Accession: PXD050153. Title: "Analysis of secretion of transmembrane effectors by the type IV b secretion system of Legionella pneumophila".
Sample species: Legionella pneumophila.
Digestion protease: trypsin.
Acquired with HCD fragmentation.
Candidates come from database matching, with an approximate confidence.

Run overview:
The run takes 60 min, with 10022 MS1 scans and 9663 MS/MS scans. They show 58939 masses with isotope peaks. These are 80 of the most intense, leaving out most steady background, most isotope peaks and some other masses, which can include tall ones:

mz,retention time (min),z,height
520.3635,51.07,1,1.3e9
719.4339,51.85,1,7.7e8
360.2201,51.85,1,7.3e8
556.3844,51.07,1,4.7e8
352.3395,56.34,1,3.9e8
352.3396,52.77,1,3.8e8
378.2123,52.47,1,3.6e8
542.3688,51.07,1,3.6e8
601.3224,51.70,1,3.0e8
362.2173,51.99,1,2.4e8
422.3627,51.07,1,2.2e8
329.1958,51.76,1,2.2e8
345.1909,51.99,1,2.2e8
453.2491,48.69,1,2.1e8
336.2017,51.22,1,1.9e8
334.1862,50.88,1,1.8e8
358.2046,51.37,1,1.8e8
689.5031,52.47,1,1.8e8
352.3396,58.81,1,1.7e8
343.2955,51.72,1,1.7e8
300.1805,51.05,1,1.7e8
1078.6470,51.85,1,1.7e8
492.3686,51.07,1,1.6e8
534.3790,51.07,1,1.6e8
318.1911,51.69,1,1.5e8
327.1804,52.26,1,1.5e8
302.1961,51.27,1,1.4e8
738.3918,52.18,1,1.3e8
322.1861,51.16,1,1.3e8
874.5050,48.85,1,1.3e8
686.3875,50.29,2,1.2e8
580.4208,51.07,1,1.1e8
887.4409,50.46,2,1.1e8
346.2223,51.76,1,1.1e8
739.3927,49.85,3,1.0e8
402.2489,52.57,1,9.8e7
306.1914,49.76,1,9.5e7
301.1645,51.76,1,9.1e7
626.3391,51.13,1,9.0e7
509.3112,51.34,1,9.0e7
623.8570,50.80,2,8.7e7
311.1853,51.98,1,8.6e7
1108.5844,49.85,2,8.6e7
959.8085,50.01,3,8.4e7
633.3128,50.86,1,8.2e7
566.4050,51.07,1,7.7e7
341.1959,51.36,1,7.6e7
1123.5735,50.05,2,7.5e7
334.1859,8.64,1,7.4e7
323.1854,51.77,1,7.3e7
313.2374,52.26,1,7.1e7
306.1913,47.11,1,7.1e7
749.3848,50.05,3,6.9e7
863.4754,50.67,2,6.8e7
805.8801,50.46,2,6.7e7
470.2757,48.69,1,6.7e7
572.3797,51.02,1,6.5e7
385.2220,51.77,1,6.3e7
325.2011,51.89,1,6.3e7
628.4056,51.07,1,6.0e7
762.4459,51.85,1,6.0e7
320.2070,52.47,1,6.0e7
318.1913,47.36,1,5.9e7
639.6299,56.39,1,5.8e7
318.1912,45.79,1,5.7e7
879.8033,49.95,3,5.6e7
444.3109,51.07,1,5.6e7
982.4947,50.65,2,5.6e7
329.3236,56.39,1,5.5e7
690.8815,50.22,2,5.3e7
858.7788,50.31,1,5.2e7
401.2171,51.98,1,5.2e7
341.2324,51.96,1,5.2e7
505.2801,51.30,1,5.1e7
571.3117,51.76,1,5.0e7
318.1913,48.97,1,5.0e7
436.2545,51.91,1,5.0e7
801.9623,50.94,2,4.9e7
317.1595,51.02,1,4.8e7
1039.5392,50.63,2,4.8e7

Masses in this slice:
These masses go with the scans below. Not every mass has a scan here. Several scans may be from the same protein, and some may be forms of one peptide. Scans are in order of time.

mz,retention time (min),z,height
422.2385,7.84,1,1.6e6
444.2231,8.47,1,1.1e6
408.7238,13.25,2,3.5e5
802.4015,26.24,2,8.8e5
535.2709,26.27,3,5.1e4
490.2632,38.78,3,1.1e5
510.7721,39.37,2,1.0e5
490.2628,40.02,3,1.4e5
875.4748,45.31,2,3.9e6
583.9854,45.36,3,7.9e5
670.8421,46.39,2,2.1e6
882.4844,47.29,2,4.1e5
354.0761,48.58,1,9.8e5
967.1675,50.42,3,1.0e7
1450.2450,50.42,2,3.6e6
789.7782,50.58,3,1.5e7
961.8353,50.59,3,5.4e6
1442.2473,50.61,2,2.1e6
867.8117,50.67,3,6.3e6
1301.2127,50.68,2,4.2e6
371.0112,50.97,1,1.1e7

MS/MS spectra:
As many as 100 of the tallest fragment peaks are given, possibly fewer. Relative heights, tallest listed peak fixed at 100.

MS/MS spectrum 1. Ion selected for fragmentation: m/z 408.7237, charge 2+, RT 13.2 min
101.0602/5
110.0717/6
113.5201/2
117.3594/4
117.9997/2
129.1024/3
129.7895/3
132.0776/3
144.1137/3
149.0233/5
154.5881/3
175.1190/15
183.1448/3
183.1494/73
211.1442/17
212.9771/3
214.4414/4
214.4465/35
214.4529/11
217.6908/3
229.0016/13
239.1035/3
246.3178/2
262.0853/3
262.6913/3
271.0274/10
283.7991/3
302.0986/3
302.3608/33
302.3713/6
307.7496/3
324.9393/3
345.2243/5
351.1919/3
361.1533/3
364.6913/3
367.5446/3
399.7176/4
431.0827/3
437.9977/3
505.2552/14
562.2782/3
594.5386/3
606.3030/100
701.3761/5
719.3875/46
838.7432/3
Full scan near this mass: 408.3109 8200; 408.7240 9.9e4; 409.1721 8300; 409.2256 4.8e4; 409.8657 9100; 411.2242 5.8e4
Sequence: PLTC[Carbamidomethyl]VAR
Chance of being right: 0.99
Annotated peaks: 175.1190 is y1 +R | 345.2243 is y3 +VA | 505.2552 is y4 +C[Carbamidomethyl] | 606.3030 is y5 +T | 719.3875 is y6 +L | 211.1442 is b2 +PL | 701.3761 is y6-H2O | 351.1919 is y6-H2O²⁺ | 183.1494 is a2 | 399.7176 is prec-H2O²⁺ | 262.0853 is int. TC[Carbamidomethyl] | 361.1533 is int. TC[Carbamidomethyl]V

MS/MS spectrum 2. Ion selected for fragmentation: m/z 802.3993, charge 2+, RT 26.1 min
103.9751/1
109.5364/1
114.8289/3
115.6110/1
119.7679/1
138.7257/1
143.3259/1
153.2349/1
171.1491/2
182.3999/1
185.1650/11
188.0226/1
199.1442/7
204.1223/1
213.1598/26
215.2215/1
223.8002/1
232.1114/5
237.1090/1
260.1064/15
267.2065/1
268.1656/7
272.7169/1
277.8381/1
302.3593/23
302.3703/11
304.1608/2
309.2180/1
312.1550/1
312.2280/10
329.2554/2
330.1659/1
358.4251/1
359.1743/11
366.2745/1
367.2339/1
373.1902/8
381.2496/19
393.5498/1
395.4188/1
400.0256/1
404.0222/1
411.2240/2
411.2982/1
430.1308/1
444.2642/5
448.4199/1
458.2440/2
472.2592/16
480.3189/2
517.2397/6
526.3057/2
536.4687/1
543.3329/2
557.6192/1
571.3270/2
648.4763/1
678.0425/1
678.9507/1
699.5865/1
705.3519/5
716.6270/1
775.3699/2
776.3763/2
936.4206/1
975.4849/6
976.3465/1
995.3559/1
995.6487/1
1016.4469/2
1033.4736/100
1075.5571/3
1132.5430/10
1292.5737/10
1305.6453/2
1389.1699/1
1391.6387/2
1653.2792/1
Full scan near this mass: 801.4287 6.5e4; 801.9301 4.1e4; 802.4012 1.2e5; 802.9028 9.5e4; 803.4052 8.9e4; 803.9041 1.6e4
Sequence: VLVC[Carbamidomethyl]VPC[Carbamidomethyl]GSTQVER
Chance of being right: 0.99
Annotated peaks: 304.1608 is y2 +ER | 936.4206 is y8 | 1033.4736 is y9 +P | 517.2397 is y9²⁺ | 1132.5430 is y10 +V | 1292.5737 is y11 +C[Carbamidomethyl] | 1391.6387 is y12 +V | 213.1598 is b2 +VL | 312.2280 is b3 +V | 472.2592 is b4 +C[Carbamidomethyl] | 571.3270 is b5 +V | 1016.4469 is y9-NH3 | 185.1650 is a2 | 444.2642 is a4 | 543.3329 is a5 | 232.1114 is int. VC[Carbamidomethyl]-CO | 260.1064 is int. VC[Carbamidomethyl] | 359.1743 is int. VC[Carbamidomethyl]V | 373.1902 is int. LVC[Carbamidomethyl]

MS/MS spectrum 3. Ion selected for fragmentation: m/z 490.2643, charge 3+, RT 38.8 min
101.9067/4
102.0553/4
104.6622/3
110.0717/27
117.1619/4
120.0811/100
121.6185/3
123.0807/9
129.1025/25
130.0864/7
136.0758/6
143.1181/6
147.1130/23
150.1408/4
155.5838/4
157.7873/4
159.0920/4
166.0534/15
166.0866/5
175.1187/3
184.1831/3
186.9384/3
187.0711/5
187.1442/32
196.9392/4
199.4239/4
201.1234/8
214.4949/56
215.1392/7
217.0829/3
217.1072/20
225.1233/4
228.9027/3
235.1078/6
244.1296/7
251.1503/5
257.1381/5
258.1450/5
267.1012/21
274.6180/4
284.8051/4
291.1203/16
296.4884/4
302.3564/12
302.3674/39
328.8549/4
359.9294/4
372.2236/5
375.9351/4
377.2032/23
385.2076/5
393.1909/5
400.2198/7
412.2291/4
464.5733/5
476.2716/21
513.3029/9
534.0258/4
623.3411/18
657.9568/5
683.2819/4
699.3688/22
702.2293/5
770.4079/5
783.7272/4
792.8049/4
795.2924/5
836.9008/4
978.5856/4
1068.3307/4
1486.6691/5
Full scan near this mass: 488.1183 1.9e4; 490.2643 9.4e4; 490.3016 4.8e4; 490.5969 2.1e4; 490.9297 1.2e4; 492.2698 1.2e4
Sequence: KDGVIADFFVTEK
Chance of being right: 0.90
Annotated peaks: 147.1130 is y1 +K | 377.2032 is y3 +TE | 476.2716 is y4 +V | 623.3411 is y5 +F | 770.4079 is y6 +F | 244.1296 is b2 +KD | 400.2198 is b4 +GV | 513.3029 is b5 +I | 699.3688 is b7 +AD | 129.1025 is y1-H2O | 130.0864 is y1-NH3 | 258.1450 is y2-H2O | 372.2236 is a4 | 385.2076 is int. DGVI | 102.0553 is immonium E | 120.0811 is immonium F

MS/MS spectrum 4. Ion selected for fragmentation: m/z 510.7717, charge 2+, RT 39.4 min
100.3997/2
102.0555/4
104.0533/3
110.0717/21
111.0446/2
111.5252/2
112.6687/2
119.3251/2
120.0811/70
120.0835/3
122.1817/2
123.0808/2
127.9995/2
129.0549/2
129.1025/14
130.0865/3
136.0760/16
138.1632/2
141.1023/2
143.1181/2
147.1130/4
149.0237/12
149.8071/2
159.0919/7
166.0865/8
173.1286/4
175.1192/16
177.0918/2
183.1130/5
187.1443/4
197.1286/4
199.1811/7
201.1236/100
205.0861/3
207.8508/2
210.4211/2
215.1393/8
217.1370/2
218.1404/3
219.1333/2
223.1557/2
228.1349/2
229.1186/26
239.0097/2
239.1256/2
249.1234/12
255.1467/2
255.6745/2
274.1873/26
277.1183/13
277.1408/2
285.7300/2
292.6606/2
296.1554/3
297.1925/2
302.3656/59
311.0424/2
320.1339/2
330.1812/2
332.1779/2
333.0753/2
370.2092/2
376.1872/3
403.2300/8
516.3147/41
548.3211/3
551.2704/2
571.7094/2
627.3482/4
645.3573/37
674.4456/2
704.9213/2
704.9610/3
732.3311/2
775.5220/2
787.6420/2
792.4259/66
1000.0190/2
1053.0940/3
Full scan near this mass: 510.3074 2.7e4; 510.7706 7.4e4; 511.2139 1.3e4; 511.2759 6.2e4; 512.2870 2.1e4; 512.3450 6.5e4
Sequence: DLFEIEVR
Chance of being right: 0.99
Annotated peaks: 175.1192 is y1 +R | 274.1873 is y2 +V | 403.2300 is y3 +E | 516.3147 is y4 +I | 645.3573 is y5 +E | 792.4259 is y6 +F | 229.1186 is b2 +DL | 376.1872 is b3 +F | 627.3482 is y5-H2O | 201.1236 is a2 | 249.1234 is int. FE-CO | 277.1183 is int. FE | 102.0555 is immonium E | 120.0811 is immonium F

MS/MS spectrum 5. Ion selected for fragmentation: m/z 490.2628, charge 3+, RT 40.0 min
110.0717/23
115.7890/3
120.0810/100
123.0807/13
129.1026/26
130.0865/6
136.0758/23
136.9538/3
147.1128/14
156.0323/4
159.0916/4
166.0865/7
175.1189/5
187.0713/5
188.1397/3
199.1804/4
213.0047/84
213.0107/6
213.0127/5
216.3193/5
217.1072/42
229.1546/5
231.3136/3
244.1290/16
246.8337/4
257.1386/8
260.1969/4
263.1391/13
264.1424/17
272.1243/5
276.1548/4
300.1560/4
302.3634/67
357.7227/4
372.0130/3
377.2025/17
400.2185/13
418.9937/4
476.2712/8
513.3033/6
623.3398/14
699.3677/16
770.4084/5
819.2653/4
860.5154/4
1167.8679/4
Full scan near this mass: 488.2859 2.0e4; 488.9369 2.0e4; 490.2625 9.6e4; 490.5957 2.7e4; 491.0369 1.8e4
Same precursor as scan 3. Recurring here: scan 3's b4, b5, b7, y1, y3, y4, y5 and y6.
Sequence: KDGVIADFFVTEK
Chance of being right: 0.99
Annotated peaks: 147.1128 is y1 +K | 276.1548 is y2 +E | 377.2025 is y3 +T | 476.2712 is y4 +V | 623.3398 is y5 +F | 770.4084 is y6 +F | 244.1290 is b2 +KD | 400.2185 is b4 +GV | 513.3033 is b5 +I | 699.3677 is b7 +AD | 129.1026 is y1-H2O | 130.0865 is y1-NH3 | 272.1243 is int. DGV | 300.1560 is int. IAD | 120.0810 is immonium F

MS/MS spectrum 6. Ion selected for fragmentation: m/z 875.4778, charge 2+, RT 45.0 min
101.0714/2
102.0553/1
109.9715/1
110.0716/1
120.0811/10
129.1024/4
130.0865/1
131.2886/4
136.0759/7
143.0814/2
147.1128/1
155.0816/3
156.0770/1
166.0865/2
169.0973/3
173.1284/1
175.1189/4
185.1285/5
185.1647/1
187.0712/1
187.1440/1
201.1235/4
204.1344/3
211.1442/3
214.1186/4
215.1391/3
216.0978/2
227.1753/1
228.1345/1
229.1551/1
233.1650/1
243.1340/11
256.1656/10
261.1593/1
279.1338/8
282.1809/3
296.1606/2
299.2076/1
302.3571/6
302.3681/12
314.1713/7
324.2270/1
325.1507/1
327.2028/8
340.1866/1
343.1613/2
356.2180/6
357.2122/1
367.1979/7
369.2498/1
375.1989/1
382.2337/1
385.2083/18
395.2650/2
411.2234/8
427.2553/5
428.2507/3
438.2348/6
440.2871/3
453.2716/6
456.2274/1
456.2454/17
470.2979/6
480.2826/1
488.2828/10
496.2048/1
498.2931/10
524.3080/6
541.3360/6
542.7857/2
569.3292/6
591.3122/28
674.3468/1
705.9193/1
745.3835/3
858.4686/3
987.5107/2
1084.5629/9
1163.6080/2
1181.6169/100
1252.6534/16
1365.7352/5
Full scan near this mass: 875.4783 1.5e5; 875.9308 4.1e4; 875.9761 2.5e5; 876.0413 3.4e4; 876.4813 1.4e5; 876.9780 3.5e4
Sequence: AALELAPPELAADIAER
Chance of being right: 0.99
Annotated peaks: 175.1189 is y1 +R | 375.1989 is y3 +AE | 488.2828 is y4 +I | 674.3468 is y6 +AD | 745.3835 is y7 +A | 858.4686 is y8 +L | 987.5107 is y9 +E | 1084.5629 is y10 +P | 542.7857 is y10²⁺ | 1181.6169 is y11 +P | 591.3122 is y11²⁺ | 1252.6534 is y12 +A | 1365.7352 is y13 +L | 143.0814 is b2 +AA | 256.1656 is b3 +L | 385.2083 is b4 +E | 498.2931 is b5 +L | 569.3292 is b6 +A | 1163.6080 is y11-H2O | 367.1979 is b4-H2O | 480.2826 is b5-H2O | 357.2122 is a4 | 470.2979 is a5 | 541.3360 is a6 | 169.0973 is int. AP | 185.1285 is int. AL | 187.0712 is int. AD | 215.1391 is int. LE-CO | 243.1340 is int. LE | 282.1809 is int. LAP | 296.1606 is int. ALE-H2O | 314.1713 is int. ALE | 340.1866 is int. PEL | 356.2180 is int. LEL | 411.2234 is int. ELAP | 427.2553 is int. ALEL | 102.0553 is immonium E

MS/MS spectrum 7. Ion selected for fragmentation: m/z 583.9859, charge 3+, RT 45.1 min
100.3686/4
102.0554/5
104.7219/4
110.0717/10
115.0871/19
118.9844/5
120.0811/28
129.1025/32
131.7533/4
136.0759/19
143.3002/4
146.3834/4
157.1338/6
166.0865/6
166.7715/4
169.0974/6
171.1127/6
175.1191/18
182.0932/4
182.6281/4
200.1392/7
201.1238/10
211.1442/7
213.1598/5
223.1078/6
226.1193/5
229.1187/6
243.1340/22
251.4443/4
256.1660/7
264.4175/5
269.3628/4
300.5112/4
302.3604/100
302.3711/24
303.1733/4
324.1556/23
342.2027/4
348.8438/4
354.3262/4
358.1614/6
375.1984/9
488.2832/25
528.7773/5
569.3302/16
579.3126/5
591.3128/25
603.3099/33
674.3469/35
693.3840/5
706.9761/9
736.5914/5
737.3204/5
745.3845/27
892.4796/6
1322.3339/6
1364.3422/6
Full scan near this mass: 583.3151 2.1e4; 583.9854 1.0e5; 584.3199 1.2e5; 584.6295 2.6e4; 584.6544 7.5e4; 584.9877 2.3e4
Same neutral mass as scan 6, at another charge and at about the same time. Recurring here: scan 6's b3, b6, y1, y3, y4, y6, y7 and y11²⁺.
Sequence: AALELAPPELAADIAER
Chance of being right: 0.99
Annotated peaks: 175.1191 is y1 +R | 375.1984 is y3 +AE | 488.2832 is y4 +I | 603.3099 is y5 +D | 674.3469 is y6 +A | 745.3845 is y7 +A | 591.3128 is y11²⁺ | 256.1660 is b3 +AAL | 569.3302 is b6 +ELA | 892.4796 is b9 +PPE | 115.0871 is a2 | 324.1556 is int. PPE | 579.3126 is int. PPELAA | 102.0554 is immonium E

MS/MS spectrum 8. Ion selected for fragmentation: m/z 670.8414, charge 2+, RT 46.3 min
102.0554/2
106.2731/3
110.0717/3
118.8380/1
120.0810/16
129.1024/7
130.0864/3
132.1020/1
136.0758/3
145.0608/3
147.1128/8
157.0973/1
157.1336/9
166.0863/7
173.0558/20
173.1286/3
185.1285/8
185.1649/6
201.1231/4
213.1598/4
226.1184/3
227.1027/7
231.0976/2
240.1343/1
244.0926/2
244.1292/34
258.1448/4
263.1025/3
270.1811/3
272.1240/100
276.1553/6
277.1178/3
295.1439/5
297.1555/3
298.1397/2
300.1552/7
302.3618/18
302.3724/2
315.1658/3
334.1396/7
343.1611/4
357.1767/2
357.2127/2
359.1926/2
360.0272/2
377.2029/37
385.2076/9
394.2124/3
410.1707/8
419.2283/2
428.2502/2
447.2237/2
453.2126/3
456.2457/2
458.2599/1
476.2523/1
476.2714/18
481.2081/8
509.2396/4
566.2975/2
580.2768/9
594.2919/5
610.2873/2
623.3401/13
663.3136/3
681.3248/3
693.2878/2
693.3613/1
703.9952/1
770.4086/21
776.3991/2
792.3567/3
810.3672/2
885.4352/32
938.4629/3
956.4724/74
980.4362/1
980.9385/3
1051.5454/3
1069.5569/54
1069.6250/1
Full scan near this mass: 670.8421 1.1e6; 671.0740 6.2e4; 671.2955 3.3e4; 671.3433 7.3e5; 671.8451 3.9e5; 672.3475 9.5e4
Against scan 5, this peptide measures about 128.10 Da lighter. Shared peaks include that scan's y1, y2, y3, y4, y5 and y6. Moved by the same mass: that scan's b4 to 272.1240 (b3 here), b5 to 385.2076 (b4 here).
Sequence: DGVIADFFVTEK
Chance of being right: 0.99
Annotated peaks: 147.1128 is y1 +K | 276.1553 is y2 +E | 377.2029 is y3 +T | 476.2714 is y4 +V | 623.3401 is y5 +F | 770.4086 is y6 +F | 885.4352 is y7 +D | 956.4724 is y8 +A | 1069.5569 is y9 +I | 173.0558 is b2 +DG | 272.1240 is b3 +V | 385.2076 is b4 +I | 456.2457 is b5 +A | 129.1024 is y1-H2O | 130.0864 is y1-NH3 | 258.1448 is y2-H2O | 359.1926 is y3-H2O | 458.2599 is y4-H2O | 938.4629 is y8-H2O | 1051.5454 is y9-H2O | 145.0608 is a2 | 244.1292 is a3 | 357.2127 is a4 | 428.2502 is a5 | 157.0973 is int. GV | 157.1336 is int. IA-CO | 173.1286 is int. VT-CO | 185.1285 is int. IA | 185.1649 is int. VI-CO | 201.1231 is int. VT | 213.1598 is int. VI | 231.0976 is int. TE | 263.1025 is int. DF | 270.1811 is int. GVI | 295.1439 is int. FF | 300.1552 is int. IAD | 334.1396 is int. ADF | 394.2124 is int. FFV | 410.1707 is int. DFF | 447.2237 is int. IADF | 481.2081 is int. ADFF | 509.2396 is int. DFFV | 102.0554 is immonium E | 120.0810 is immonium F

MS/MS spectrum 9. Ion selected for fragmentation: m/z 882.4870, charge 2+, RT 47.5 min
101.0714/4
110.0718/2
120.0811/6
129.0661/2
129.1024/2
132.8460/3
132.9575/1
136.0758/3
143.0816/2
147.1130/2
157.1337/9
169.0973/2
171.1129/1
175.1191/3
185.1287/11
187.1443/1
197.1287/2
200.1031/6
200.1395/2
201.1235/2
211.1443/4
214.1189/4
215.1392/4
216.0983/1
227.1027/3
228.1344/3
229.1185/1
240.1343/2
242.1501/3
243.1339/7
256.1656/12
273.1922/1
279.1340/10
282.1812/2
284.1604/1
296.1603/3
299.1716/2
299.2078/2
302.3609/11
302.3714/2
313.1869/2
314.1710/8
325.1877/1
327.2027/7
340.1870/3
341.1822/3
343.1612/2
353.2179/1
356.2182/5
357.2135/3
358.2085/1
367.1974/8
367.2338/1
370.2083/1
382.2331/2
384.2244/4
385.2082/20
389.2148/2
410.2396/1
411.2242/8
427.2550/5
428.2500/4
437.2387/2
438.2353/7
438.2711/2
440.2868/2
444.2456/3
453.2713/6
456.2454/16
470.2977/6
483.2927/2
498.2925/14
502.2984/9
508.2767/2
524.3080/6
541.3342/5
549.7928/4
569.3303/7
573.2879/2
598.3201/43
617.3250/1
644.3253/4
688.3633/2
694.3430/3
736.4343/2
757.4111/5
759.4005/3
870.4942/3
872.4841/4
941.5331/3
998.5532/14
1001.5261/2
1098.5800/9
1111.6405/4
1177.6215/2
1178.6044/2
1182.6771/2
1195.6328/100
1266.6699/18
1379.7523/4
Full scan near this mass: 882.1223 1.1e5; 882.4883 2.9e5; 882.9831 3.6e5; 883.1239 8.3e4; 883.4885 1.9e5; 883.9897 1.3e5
Against scan 6, this peptide measures about 14.02 Da heavier. Shared peaks include scan 6's b2, b3, b4, b5, b6 and y1. Shifted by that mass: that scan's y3 to 389.2148, y4 to 502.2984, y6 to 688.3633, y7 to 759.4005, y8 to 872.4841.
Sequence: AALELAPPELAADIAE[Methyl]R
Chance of being right: 0.90
Annotated peaks: 175.1191 is y1 +R | 389.2148 is y3 +AE[Methyl] | 502.2984 is y4 +I | 617.3250 is y5 +D | 688.3633 is y6 +A | 759.4005 is y7 +A | 872.4841 is y8 +L | 1001.5261 is y9 +E | 1098.5800 is y10 +P | 549.7928 is y10²⁺ | 1195.6328 is y11 +P | 598.3201 is y11²⁺ | 1266.6699 is y12 +A | 1379.7523 is y13 +L | 143.0816 is b2 +AA | 256.1656 is b3 +L | 385.2082 is b4 +E | 498.2925 is b5 +L | 569.3303 is b6 +A | 1177.6215 is y11-H2O | 1178.6044 is y11-NH3 | 367.1974 is b4-H2O | 357.2135 is a4 | 470.2977 is a5 | 541.3342 is a6 | 157.1337 is int. AL-CO | 169.0973 is int. AP | 185.1287 is int. AL | 201.1235 is int. DI-CO | 215.1392 is int. LE-CO | 227.1027 is int. PE | 229.1185 is int. DI | 243.1339 is int. LE | 282.1812 is int. LAP | 296.1603 is int. ALE-H2O | 314.1710 is int. ALE | 340.1870 is int. PEL | 356.2182 is int. LEL | 411.2242 is int. ELAP | 427.2550 is int. ALEL | 437.2387 is int. PPEL | 508.2767 is int. PPELA

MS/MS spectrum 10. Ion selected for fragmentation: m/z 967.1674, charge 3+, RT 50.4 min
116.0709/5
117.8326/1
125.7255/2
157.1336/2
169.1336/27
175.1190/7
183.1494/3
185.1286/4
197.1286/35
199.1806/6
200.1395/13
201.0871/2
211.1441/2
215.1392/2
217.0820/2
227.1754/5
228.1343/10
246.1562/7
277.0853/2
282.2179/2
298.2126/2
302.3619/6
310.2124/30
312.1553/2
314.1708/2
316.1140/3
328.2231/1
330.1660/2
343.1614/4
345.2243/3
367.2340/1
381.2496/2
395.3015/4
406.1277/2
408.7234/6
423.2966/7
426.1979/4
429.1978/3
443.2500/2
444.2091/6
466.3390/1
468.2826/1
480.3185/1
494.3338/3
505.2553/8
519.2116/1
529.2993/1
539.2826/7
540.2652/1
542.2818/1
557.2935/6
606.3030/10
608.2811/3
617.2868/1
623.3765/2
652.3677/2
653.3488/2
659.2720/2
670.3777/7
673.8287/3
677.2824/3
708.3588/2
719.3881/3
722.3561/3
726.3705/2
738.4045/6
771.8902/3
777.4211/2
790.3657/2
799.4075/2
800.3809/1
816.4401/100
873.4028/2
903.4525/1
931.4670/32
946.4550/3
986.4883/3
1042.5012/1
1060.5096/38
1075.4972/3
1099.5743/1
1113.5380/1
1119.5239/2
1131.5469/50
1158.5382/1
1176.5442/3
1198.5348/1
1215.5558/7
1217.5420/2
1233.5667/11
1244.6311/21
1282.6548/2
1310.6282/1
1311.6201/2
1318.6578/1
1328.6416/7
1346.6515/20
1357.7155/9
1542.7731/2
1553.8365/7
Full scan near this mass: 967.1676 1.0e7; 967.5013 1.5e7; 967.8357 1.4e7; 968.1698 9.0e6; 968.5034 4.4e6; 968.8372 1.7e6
Against scan 1, this peptide measures about 2083.05 Da heavier. Shared peaks include scan 1's y1, y3, y4, y5 and y6.
Sequence: NIDTLLM[Oxidation]EETGLPVLIAEDPLTC[Carbamidomethyl]VAR
Chance of being right: 0.99
Annotated peaks: 175.1190 is y1 +R | 246.1562 is y2 +A | 345.2243 is y3 +V | 505.2553 is y4 +C[Carbamidomethyl] | 606.3030 is y5 +T | 719.3881 is y6 +L | 816.4401 is y7 +P | 408.7234 is y7²⁺ | 931.4670 is y8 +D | 1060.5096 is y9 +E | 1131.5469 is y10 +A | 1244.6311 is y11 +I | 1357.7155 is y12 +L | 1553.8365 is y14 +PV | 777.4211 is y14²⁺ | 228.1343 is b2 +NI | 343.1614 is b3 +D | 444.2091 is b4 +T | 557.2935 is b5 +L | 670.3777 is b6 +L | 946.4550 is b8 +M[Oxidation]E | 1075.4972 is b9 +E | 1176.5442 is b10 +T | 1233.5667 is b11 +G | 1346.6515 is b12 +L | 1542.7731 is b14 +PV | 1042.5012 is y9-H2O | 1113.5380 is y10-H2O | 426.1979 is b4-H2O | 539.2826 is b5-H2O | 540.2652 is b5-NH3 | 652.3677 is b6-H2O | 653.3488 is b6-NH3 | 799.4075 is b7-H2O | 800.3809 is b7-NH3 | 1158.5382 is b10-H2O | 1215.5558 is b11-H2O | 1282.6548 is b12-CH4SO | 1328.6416 is b12-H2O | 200.1395 is a2 | 529.2993 is a5 | 1318.6578 is a12 | 157.1336 is int. IA-CO | 169.1336 is int. PV-CO | 183.1494 is int. LP-CO | 185.1286 is int. IA | 197.1286 is int. PV | 199.1806 is int. LL-CO | 201.0871 is int. AE | 211.1441 is int. LP | 215.1392 is int. TL | 217.0820 is int. DT | 227.1754 is int. LL | 277.0853 is int. M[Oxidation]E | 298.2126 is int. LIA | 310.2124 is int. LPV | 312.1553 is int. IDT-H2O | 314.1708 is int. IAE | 316.1140 is int. AED | 328.2231 is int. TLL | 330.1660 is int. IDT | 367.2340 is int. GLPV | 406.1277 is int. M[Oxidation]EE | 423.2966 is int. LPVL | 429.1978 is int. IAED | 443.2500 is int. IDTL | 494.3338 is int. PVLIA | 519.2116 is int. LM[Oxidation]EE | 623.3765 is int. PVLIAE

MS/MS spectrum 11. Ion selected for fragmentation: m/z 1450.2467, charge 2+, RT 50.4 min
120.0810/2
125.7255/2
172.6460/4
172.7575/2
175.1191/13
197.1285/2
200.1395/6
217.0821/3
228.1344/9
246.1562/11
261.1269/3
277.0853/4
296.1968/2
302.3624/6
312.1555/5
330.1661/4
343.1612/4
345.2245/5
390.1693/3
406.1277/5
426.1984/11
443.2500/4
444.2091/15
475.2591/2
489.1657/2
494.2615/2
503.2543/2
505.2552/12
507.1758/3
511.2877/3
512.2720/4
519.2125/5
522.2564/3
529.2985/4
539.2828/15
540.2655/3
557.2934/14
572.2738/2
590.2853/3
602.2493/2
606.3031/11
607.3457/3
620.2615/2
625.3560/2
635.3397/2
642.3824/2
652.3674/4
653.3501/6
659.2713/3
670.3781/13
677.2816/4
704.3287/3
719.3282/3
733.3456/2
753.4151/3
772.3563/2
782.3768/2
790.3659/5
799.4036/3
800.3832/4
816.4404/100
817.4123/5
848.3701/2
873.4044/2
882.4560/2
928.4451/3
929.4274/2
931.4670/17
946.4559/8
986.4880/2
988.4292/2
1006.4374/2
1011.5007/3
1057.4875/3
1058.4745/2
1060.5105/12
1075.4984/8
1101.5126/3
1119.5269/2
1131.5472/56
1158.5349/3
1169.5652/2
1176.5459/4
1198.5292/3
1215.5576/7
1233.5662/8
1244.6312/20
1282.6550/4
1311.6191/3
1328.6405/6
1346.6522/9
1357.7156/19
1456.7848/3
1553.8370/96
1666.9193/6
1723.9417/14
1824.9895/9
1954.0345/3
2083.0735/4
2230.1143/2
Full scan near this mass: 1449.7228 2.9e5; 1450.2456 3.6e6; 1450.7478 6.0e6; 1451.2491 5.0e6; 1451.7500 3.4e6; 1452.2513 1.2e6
The same neutral mass as scan 10, at another charge and at about the same time. The peaks in common include scan 10's y5, y7, y8, y9, y10, y11, y12 and y14.
Sequence: NIDTLLM[Oxidation]EETGLPVLIAEDPLTC[Carbamidomethyl]VAR
Chance of being right: 0.99
Annotated peaks: 175.1191 is y1 +R | 246.1562 is y2 +A | 345.2245 is y3 +V | 505.2552 is y4 +C[Carbamidomethyl] | 606.3031 is y5 +T | 816.4404 is y7 +PL | 931.4670 is y8 +D | 1060.5105 is y9 +E | 1131.5472 is y10 +A | 1244.6312 is y11 +I | 1357.7156 is y12 +L | 1456.7848 is y13 +V | 1553.8370 is y14 +P | 1666.9193 is y15 +L | 1723.9417 is y16 +G | 1824.9895 is y17 +T | 1954.0345 is y18 +E | 2083.0735 is y19 +E | 2230.1143 is y20 +M[Oxidation] | 228.1344 is b2 +NI | 343.1612 is b3 +D | 444.2091 is b4 +T | 557.2934 is b5 +L | 670.3781 is b6 +L | 817.4123 is b7 +M[Oxidation] | 946.4559 is b8 +E | 1075.4984 is b9 +E | 1176.5459 is b10 +T | 1233.5662 is b11 +G | 1346.6522 is b12 +L | 426.1984 is b4-H2O | 539.2828 is b5-H2O | 540.2655 is b5-NH3 | 652.3674 is b6-H2O | 653.3501 is b6-NH3 | 753.4151 is b7-CH4SO | 799.4036 is b7-H2O | 800.3832 is b7-NH3 | 882.4560 is b8-CH4SO | 928.4451 is b8-H2O | 929.4274 is b8-NH3 | 1011.5007 is b9-CH4SO | 1057.4875 is b9-H2O | 1058.4745 is b9-NH3 | 1158.5349 is b10-H2O | 1169.5652 is b11-CH4SO | 1215.5576 is b11-H2O | 1282.6550 is b12-CH4SO | 1328.6405 is b12-H2O | 200.1395 is a2 | 529.2985 is a5 | 642.3824 is a6 | 197.1285 is int. PV | 217.0821 is int. DT | 261.1269 is int. LM[Oxidation] | 277.0853 is int. M[Oxidation]E | 312.1555 is int. IDT-H2O | 330.1661 is int. IDT | 390.1693 is int. LM[Oxidation]E | 406.1277 is int. M[Oxidation]EE | 443.2500 is int. IDTL | 475.2591 is int. TLLM[Oxidation] | 503.2543 is int. LLM[Oxidation]E | 507.1758 is int. M[Oxidation]EET | 519.2125 is int. LM[Oxidation]EE

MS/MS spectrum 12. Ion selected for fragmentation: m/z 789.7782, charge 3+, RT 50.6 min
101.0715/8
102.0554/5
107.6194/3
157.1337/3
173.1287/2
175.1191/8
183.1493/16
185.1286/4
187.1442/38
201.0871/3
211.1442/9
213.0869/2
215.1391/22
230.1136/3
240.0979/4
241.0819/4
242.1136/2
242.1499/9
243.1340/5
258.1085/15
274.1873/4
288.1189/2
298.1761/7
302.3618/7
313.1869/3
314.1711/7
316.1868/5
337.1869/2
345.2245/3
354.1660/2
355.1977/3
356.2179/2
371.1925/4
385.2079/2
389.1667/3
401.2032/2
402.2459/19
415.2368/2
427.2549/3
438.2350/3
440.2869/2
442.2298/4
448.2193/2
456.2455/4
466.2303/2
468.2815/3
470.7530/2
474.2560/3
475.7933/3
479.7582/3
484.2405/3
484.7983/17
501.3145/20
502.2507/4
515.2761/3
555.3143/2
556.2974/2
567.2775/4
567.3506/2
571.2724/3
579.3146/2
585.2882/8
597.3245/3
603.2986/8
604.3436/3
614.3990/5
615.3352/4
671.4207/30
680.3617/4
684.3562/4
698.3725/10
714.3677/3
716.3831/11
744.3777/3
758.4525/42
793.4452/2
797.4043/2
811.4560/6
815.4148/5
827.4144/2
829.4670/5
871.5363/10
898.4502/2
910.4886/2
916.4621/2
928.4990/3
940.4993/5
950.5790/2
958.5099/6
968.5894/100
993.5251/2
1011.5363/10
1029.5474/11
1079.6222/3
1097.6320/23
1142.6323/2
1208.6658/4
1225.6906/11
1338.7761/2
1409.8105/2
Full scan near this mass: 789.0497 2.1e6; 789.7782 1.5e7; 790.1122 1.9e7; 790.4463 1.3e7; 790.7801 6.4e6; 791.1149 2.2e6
Sequence: TLTSAEILEALQEPLSGIVGAVR
Chance of being right: 0.99
Annotated peaks: 175.1191 is y1 +R | 274.1873 is y2 +V | 345.2245 is y3 +A | 402.2459 is y4 +G | 501.3145 is y5 +V | 614.3990 is y6 +I | 671.4207 is y7 +G | 758.4525 is y8 +S | 871.5363 is y9 +L | 968.5894 is y10 +P | 484.7983 is y10²⁺ | 1097.6320 is y11 +E | 1225.6906 is y12 +Q | 1338.7761 is y13 +L | 1409.8105 is y14 +A | 215.1391 is b2 +TL | 316.1868 is b3 +T | 474.2560 is b5 +SA | 603.2986 is b6 +E | 716.3831 is b7 +I | 829.4670 is b8 +L | 958.5099 is b9 +E | 1029.5474 is b10 +A | 1142.6323 is b11 +L | 950.5790 is y10-H2O | 475.7933 is y10-H2O²⁺ | 1079.6222 is y11-H2O | 1208.6658 is y12-NH3 | 604.3436 is y12-H2O²⁺ | 298.1761 is b3-H2O | 385.2079 is b4-H2O | 456.2455 is b5-H2O | 585.2882 is b6-H2O | 698.3725 is b7-H2O | 811.4560 is b8-H2O | 940.4993 is b9-H2O | 1011.5363 is b10-H2O | 187.1442 is a2 | 157.1337 is int. AL-CO | 183.1493 is int. PL-CO | 185.1286 is int. AL | 201.0871 is int. AE | 211.1442 is int. PL | 230.1136 is int. QE-CO | 240.0979 is int. QE-H2O | 242.1499 is int. LQ | 243.1340 is int. EI | 258.1085 is int. QE | 288.1189 is int. SAE | 313.1869 is int. ALQ | 314.1711 is int. AEI | 355.1977 is int. PLSG | 356.2179 is int. EIL | 371.1925 is int. LQE | 389.1667 is int. TSAE | 401.2032 is int. SAEI | 427.2549 is int. AEIL | 442.2298 is int. EALQ | 468.2815 is int. PLSGI | 567.3506 is int. PLSGIV | 101.0715 is immonium Q | 102.0554 is immonium E

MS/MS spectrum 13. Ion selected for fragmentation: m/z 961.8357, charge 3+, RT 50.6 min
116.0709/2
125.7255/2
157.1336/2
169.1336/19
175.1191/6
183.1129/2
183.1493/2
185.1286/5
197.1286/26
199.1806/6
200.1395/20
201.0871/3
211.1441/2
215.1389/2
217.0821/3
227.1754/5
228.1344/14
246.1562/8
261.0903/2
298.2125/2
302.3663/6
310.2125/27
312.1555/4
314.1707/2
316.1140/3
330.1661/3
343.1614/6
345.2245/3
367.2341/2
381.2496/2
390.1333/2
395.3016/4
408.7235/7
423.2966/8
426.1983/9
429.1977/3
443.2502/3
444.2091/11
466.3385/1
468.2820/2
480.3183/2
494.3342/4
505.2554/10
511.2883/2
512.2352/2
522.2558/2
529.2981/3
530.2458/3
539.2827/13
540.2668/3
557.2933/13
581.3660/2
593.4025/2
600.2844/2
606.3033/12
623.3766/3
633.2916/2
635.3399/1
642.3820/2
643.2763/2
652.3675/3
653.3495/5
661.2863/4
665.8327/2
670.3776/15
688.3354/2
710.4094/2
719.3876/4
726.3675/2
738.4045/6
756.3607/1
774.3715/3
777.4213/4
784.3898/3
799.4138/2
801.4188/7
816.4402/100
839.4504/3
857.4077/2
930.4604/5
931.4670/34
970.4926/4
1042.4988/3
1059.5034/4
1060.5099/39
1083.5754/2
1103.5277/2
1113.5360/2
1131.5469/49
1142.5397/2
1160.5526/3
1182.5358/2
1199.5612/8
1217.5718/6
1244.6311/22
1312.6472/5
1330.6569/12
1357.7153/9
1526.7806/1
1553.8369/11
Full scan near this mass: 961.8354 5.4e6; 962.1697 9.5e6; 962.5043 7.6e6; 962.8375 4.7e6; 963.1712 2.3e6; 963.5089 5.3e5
Relative to scan 11, the neutral mass is about 15.99 Da lighter. The peaks in common include that scan's y5, y7, y8, y9, y10, y11, y12 and y14. Moved by the same mass: scan 11's b7 to 801.4188, b8 to 930.4604, b9 to 1059.5034, b10 to 1160.5526, b11 to 1217.5718.
Sequence: NIDTLLMEETGLPVLIAEDPLTC[Carbamidomethyl]VAR
Chance of being right: 0.99
Annotated peaks: 175.1191 is y1 +R | 246.1562 is y2 +A | 345.2245 is y3 +V | 505.2554 is y4 +C[Carbamidomethyl] | 606.3033 is y5 +T | 719.3876 is y6 +L | 816.4402 is y7 +P | 408.7235 is y7²⁺ | 931.4670 is y8 +D | 1060.5099 is y9 +E | 1131.5469 is y10 +A | 1244.6311 is y11 +I | 1357.7153 is y12 +L | 1553.8369 is y14 +PV | 777.4213 is y14²⁺ | 228.1344 is b2 +NI | 343.1614 is b3 +D | 444.2091 is b4 +T | 557.2933 is b5 +L | 670.3776 is b6 +L | 801.4188 is b7 +M | 930.4604 is b8 +E | 1059.5034 is b9 +E | 1160.5526 is b10 +T | 1217.5718 is b11 +G | 1330.6569 is b12 +L | 1526.7806 is b14 +PV | 799.4138 is y7-NH3 | 1042.4988 is y9-H2O | 1113.5360 is y10-H2O | 426.1983 is b4-H2O | 539.2827 is b5-H2O | 540.2668 is b5-NH3 | 652.3675 is b6-H2O | 653.3495 is b6-NH3 | 784.3898 is b7-NH3 | 1142.5397 is b10-H2O | 1199.5612 is b11-H2O | 1312.6472 is b12-H2O | 200.1395 is a2 | 529.2981 is a5 | 642.3820 is a6 | 157.1336 is int. IA-CO | 169.1336 is int. PV-CO | 183.1493 is int. LP-CO | 185.1286 is int. IA | 197.1286 is int. PV | 199.1806 is int. LL-CO | 201.0871 is int. AE | 211.1441 is int. LP | 215.1389 is int. TL | 217.0821 is int. DT | 227.1754 is int. LL | 261.0903 is int. ME | 298.2125 is int. LIA | 310.2125 is int. LPV | 312.1555 is int. IDT-H2O | 314.1707 is int. IAE | 316.1140 is int. AED | 330.1661 is int. IDT | 367.2341 is int. GLPV | 390.1333 is int. MEE | 423.2966 is int. LPVL | 429.1977 is int. IAED | 443.2502 is int. IDTL | 494.3342 is int. PVLIA | 623.3766 is int. PVLIAE

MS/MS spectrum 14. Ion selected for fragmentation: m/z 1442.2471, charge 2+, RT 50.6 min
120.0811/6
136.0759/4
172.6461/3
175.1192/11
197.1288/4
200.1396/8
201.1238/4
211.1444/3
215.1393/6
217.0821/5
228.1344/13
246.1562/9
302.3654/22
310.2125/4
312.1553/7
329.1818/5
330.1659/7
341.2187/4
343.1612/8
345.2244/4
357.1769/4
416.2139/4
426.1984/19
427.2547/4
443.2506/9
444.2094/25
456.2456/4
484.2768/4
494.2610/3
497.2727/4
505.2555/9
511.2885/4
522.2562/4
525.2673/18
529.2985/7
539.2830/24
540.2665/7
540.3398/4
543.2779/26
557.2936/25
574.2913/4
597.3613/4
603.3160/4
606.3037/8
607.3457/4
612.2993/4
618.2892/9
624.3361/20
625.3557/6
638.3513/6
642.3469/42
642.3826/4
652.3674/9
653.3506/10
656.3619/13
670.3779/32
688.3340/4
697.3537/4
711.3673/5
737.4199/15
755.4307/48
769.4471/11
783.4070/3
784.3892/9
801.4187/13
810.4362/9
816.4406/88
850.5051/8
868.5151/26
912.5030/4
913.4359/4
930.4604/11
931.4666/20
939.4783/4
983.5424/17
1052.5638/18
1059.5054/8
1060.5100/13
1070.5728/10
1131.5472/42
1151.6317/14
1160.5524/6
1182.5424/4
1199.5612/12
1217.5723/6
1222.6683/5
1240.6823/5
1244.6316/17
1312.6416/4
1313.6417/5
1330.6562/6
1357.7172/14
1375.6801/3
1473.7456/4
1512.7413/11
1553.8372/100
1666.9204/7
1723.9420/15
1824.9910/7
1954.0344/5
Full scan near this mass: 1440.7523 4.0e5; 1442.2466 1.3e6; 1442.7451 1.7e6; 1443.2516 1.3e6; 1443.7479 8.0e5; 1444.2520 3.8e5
The same neutral mass as scan 13, at another charge and at about the same time. Recurring here: scan 13's y5, y7, y8, y9, y10, y11, y12 and y14.
Sequence: NIDTLLMEETGLPVLIAEDPLTC[Carbamidomethyl]VAR
Chance of being right: 0.99
Annotated peaks: 175.1192 is y1 +R | 246.1562 is y2 +A | 345.2244 is y3 +V | 505.2555 is y4 +C[Carbamidomethyl] | 606.3037 is y5 +T | 816.4406 is y7 +PL | 931.4666 is y8 +D | 1060.5100 is y9 +E | 1131.5472 is y10 +A | 1244.6316 is y11 +I | 1357.7172 is y12 +L | 1553.8372 is y14 +PV | 1666.9204 is y15 +L | 1723.9420 is y16 +G | 1824.9910 is y17 +T | 1954.0344 is y18 +E | 228.1344 is b2 +NI | 343.1612 is b3 +D | 444.2094 is b4 +T | 557.2936 is b5 +L | 670.3779 is b6 +L | 801.4187 is b7 +M | 930.4604 is b8 +E | 1059.5054 is b9 +E | 1160.5524 is b10 +T | 1217.5723 is b11 +G | 1330.6562 is b12 +L | 426.1984 is b4-H2O | 539.2830 is b5-H2O | 540.2665 is b5-NH3 | 652.3674 is b6-H2O | 653.3506 is b6-NH3 | 783.4070 is b7-H2O | 784.3892 is b7-NH3 | 913.4359 is b8-NH3 | 1199.5612 is b11-H2O | 1312.6416 is b12-H2O | 1313.6417 is b12-NH3 | 200.1396 is a2 | 416.2139 is a4 | 529.2985 is a5 | 642.3826 is a6 | 197.1288 is int. PV | 211.1444 is int. LP | 215.1393 is int. TL | 217.0821 is int. DT | 310.2125 is int. LPV | 312.1553 is int. IDT-H2O | 330.1659 is int. IDT | 427.2547 is int. LIAE | 443.2506 is int. IDTL

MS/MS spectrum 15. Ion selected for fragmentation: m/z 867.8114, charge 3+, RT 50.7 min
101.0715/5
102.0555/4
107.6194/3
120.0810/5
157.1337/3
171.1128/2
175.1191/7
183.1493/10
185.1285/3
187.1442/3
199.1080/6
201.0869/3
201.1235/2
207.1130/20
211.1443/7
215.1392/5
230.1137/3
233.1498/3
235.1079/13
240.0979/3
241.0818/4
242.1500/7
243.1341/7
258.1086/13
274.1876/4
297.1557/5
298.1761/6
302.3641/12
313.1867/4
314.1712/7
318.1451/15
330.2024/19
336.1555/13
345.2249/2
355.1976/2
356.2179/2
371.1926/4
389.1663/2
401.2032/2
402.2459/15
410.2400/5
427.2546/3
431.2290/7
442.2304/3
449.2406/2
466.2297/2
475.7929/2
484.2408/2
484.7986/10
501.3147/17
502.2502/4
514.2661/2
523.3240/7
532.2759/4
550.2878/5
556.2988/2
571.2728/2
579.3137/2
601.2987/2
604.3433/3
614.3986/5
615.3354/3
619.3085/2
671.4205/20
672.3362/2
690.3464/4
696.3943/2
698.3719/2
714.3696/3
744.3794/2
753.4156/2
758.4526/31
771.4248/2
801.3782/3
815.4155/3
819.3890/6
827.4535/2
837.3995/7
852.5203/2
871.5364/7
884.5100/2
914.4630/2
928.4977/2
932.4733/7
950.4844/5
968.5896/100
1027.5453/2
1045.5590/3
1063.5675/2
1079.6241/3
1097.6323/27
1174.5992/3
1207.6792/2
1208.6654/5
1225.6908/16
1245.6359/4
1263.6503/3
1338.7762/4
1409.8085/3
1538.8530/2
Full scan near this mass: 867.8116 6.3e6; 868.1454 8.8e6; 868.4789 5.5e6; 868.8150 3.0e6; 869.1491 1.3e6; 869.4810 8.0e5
Against scan 12, this peptide measures about 234.10 Da heavier. The peaks in common include scan 12's y8, y9, y10, y10²⁺, y11, y12, y13 and y14. Moved by the same mass: scan 12's b2 to 449.2406 (b4 here), b3 to 550.2878 (b5 here), b6 to 837.3995 (b8 here), b7 to 950.4844 (b9 here), b8 to 1063.5675 (b10 here).
Sequence: SFTLTSAEILEALQEPLSGIVGAVR
Chance of being right: 0.99
Annotated peaks: 175.1191 is y1 +R | 274.1876 is y2 +V | 345.2249 is y3 +A | 402.2459 is y4 +G | 501.3147 is y5 +V | 614.3986 is y6 +I | 671.4205 is y7 +G | 758.4526 is y8 +S | 871.5364 is y9 +L | 968.5896 is y10 +P | 484.7986 is y10²⁺ | 1097.6323 is y11 +E | 1225.6908 is y12 +Q | 1338.7762 is y13 +L | 1409.8085 is y14 +A | 1538.8530 is y15 +E | 235.1079 is b2 +SF | 336.1555 is b3 +T | 449.2406 is b4 +L | 550.2878 is b5 +T | 837.3995 is b8 +SAE | 950.4844 is b9 +I | 1063.5675 is b10 +L | 1263.6503 is b12 +EA | 475.7929 is y10-H2O²⁺ | 1079.6241 is y11-H2O | 1207.6792 is y12-H2O | 1208.6654 is y12-NH3 | 604.3433 is y12-H2O²⁺ | 318.1451 is b3-H2O | 431.2290 is b4-H2O | 532.2759 is b5-H2O | 619.3085 is b6-H2O | 690.3464 is b7-H2O | 819.3890 is b8-H2O | 932.4733 is b9-H2O | 1045.5590 is b10-H2O | 1174.5992 is b11-H2O | 1245.6359 is b12-H2O | 207.1130 is a2 | 157.1337 is int. AL-CO | 171.1128 is int. GI | 183.1493 is int. PL-CO | 185.1285 is int. AL | 187.1442 is int. TL-CO | 201.0869 is int. AE | 201.1235 is int. LS | 211.1443 is int. PL | 215.1392 is int. TL | 230.1137 is int. QE-CO | 240.0979 is int. QE-H2O | 242.1500 is int. LQ | 243.1341 is int. EI | 258.1086 is int. QE | 298.1761 is int. PLS | 313.1867 is int. ALQ | 314.1712 is int. AEI | 355.1976 is int. PLSG | 356.2179 is int. EIL | 371.1926 is int. LQE | 389.1663 is int. TSAE | 401.2032 is int. SAEI | 427.2546 is int. AEIL | 442.2304 is int. EALQ | 101.0715 is immonium Q | 102.0555 is immonium E | 120.0810 is immonium F

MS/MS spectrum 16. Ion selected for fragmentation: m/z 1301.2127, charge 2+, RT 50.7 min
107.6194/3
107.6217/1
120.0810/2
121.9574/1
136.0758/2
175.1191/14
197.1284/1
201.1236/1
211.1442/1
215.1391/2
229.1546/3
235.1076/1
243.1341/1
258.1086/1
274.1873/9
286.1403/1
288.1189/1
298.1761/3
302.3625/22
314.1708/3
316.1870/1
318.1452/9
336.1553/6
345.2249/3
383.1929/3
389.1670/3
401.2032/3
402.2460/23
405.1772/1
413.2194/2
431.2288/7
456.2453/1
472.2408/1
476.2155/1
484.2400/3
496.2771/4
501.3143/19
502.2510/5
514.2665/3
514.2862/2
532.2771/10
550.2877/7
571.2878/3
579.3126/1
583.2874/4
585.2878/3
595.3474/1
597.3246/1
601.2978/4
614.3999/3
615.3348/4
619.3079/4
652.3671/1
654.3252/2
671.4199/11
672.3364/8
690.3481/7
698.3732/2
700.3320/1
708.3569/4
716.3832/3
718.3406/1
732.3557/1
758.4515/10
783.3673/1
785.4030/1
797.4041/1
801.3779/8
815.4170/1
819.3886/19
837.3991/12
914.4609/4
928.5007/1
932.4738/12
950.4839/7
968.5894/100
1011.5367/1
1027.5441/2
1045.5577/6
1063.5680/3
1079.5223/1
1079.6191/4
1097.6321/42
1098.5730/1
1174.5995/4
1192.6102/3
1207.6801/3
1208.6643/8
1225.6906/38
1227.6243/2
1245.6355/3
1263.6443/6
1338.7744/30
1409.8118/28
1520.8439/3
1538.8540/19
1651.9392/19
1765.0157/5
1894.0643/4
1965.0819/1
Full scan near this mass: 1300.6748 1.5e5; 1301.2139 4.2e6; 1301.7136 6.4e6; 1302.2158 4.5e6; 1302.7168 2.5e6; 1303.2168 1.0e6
The same neutral mass as scan 15, in a different charge state and at about the same time. The peaks in common include scan 15's y7, y8, y10, y11, y12, y13, y14 and y15.
Sequence: SFTLTSAEILEALQEPLSGIVGAVR
Chance of being right: 0.99
Annotated peaks: 175.1191 is y1 +R | 274.1873 is y2 +V | 345.2249 is y3 +A | 402.2460 is y4 +G | 501.3143 is y5 +V | 614.3999 is y6 +I | 671.4199 is y7 +G | 758.4515 is y8 +S | 968.5894 is y10 +PL | 1097.6321 is y11 +E | 1225.6906 is y12 +Q | 1338.7744 is y13 +L | 1409.8118 is y14 +A | 1538.8540 is y15 +E | 1651.9392 is y16 +L | 1765.0157 is y17 +I | 1894.0643 is y18 +E | 235.1076 is b2 +SF | 336.1553 is b3 +T | 550.2877 is b5 +LT | 708.3569 is b7 +SA | 837.3991 is b8 +E | 950.4839 is b9 +I | 1063.5680 is b10 +L | 1192.6102 is b11 +E | 1263.6443 is b12 +A | 1079.6191 is y11-H2O | 1207.6801 is y12-H2O | 1208.6643 is y12-NH3 | 1520.8439 is y15-H2O | 318.1452 is b3-H2O | 431.2288 is b4-H2O | 532.2771 is b5-H2O | 619.3079 is b6-H2O | 690.3481 is b7-H2O | 819.3886 is b8-H2O | 932.4738 is b9-H2O | 1045.5577 is b10-H2O | 1174.5995 is b11-H2O | 1245.6355 is b12-H2O | 197.1284 is int. TL-H2O | 201.1236 is int. LS | 211.1442 is int. PL | 215.1391 is int. TL | 243.1341 is int. EI | 258.1086 is int. QE | 288.1189 is int. SAE | 298.1761 is int. PLS | 314.1708 is int. AEI | 316.1870 is int. TLT | 389.1670 is int. TSAE | 401.2032 is int. SAEI | 120.0810 is immonium F

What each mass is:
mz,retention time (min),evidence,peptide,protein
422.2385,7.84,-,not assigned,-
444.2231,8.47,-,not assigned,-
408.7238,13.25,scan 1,PLTC[Carbamidomethyl]VAR,Cell shape-determining protein MreB (A0A0C9N220)
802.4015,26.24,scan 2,VLVC[Carbamidomethyl]VPC[Carbamidomethyl]GSTQVER,Cell shape-determining protein MreB (A0A0C9N220)
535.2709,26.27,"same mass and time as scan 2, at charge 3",VLVC[Carbamidomethyl]VPC[Carbamidomethyl]GSTQVER,Cell shape-determining protein MreB (A0A0C9N220)
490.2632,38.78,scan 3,KDGVIADFFVTEK,Cell shape-determining protein MreB (A0A0C9N220)
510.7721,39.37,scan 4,DLFEIEVR,Cell shape-determining protein MreB (A0A0C9N220)
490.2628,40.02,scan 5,KDGVIADFFVTEK,Cell shape-determining protein MreB (A0A0C9N220)
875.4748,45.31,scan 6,AALELAPPELAADIAER,Cell shape-determining protein MreB (A0A0C9N220)
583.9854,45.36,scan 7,AALELAPPELAADIAER,Cell shape-determining protein MreB (A0A0C9N220)
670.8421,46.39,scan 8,DGVIADFFVTEK,Cell shape-determining protein MreB (A0A0C9N220)
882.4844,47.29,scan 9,AALELAPPELAADIAE[Methyl]R,Cell shape-determining protein MreB (A0A0C9N220)
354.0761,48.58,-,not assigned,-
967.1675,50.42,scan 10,NIDTLLM[Oxidation]EETGLPVLIAEDPLTC[Carbamidomethyl]VAR,Cell shape-determining protein MreB (A0A0C9N220)
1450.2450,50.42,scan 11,NIDTLLM[Oxidation]EETGLPVLIAEDPLTC[Carbamidomethyl]VAR,Cell shape-determining protein MreB (A0A0C9N220)
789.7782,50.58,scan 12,TLTSAEILEALQEPLSGIVGAVR,Cell shape-determining protein MreB (A0A0C9N220)
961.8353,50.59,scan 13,NIDTLLMEETGLPVLIAEDPLTC[Carbamidomethyl]VAR,Cell shape-determining protein MreB (A0A0C9N220)
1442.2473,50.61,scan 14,NIDTLLMEETGLPVLIAEDPLTC[Carbamidomethyl]VAR,Cell shape-determining protein MreB (A0A0C9N220)
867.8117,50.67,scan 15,SFTLTSAEILEALQEPLSGIVGAVR,Cell shape-determining protein MreB (A0A0C9N220)
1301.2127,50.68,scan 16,SFTLTSAEILEALQEPLSGIVGAVR,Cell shape-determining protein MreB (A0A0C9N220)
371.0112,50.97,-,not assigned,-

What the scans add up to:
- Scans 1, 2, 3, 4, 5, 6, 7, 8, 9, 10, 11, 12, 13, 14, 15 and 16: 9 peptides of Cell shape-determining protein MreB (mreB_1, A0A0C9N220). These scans cover residues 75-87, 108-121, 228-235, 246-287 and 300-325 of its 345 residues.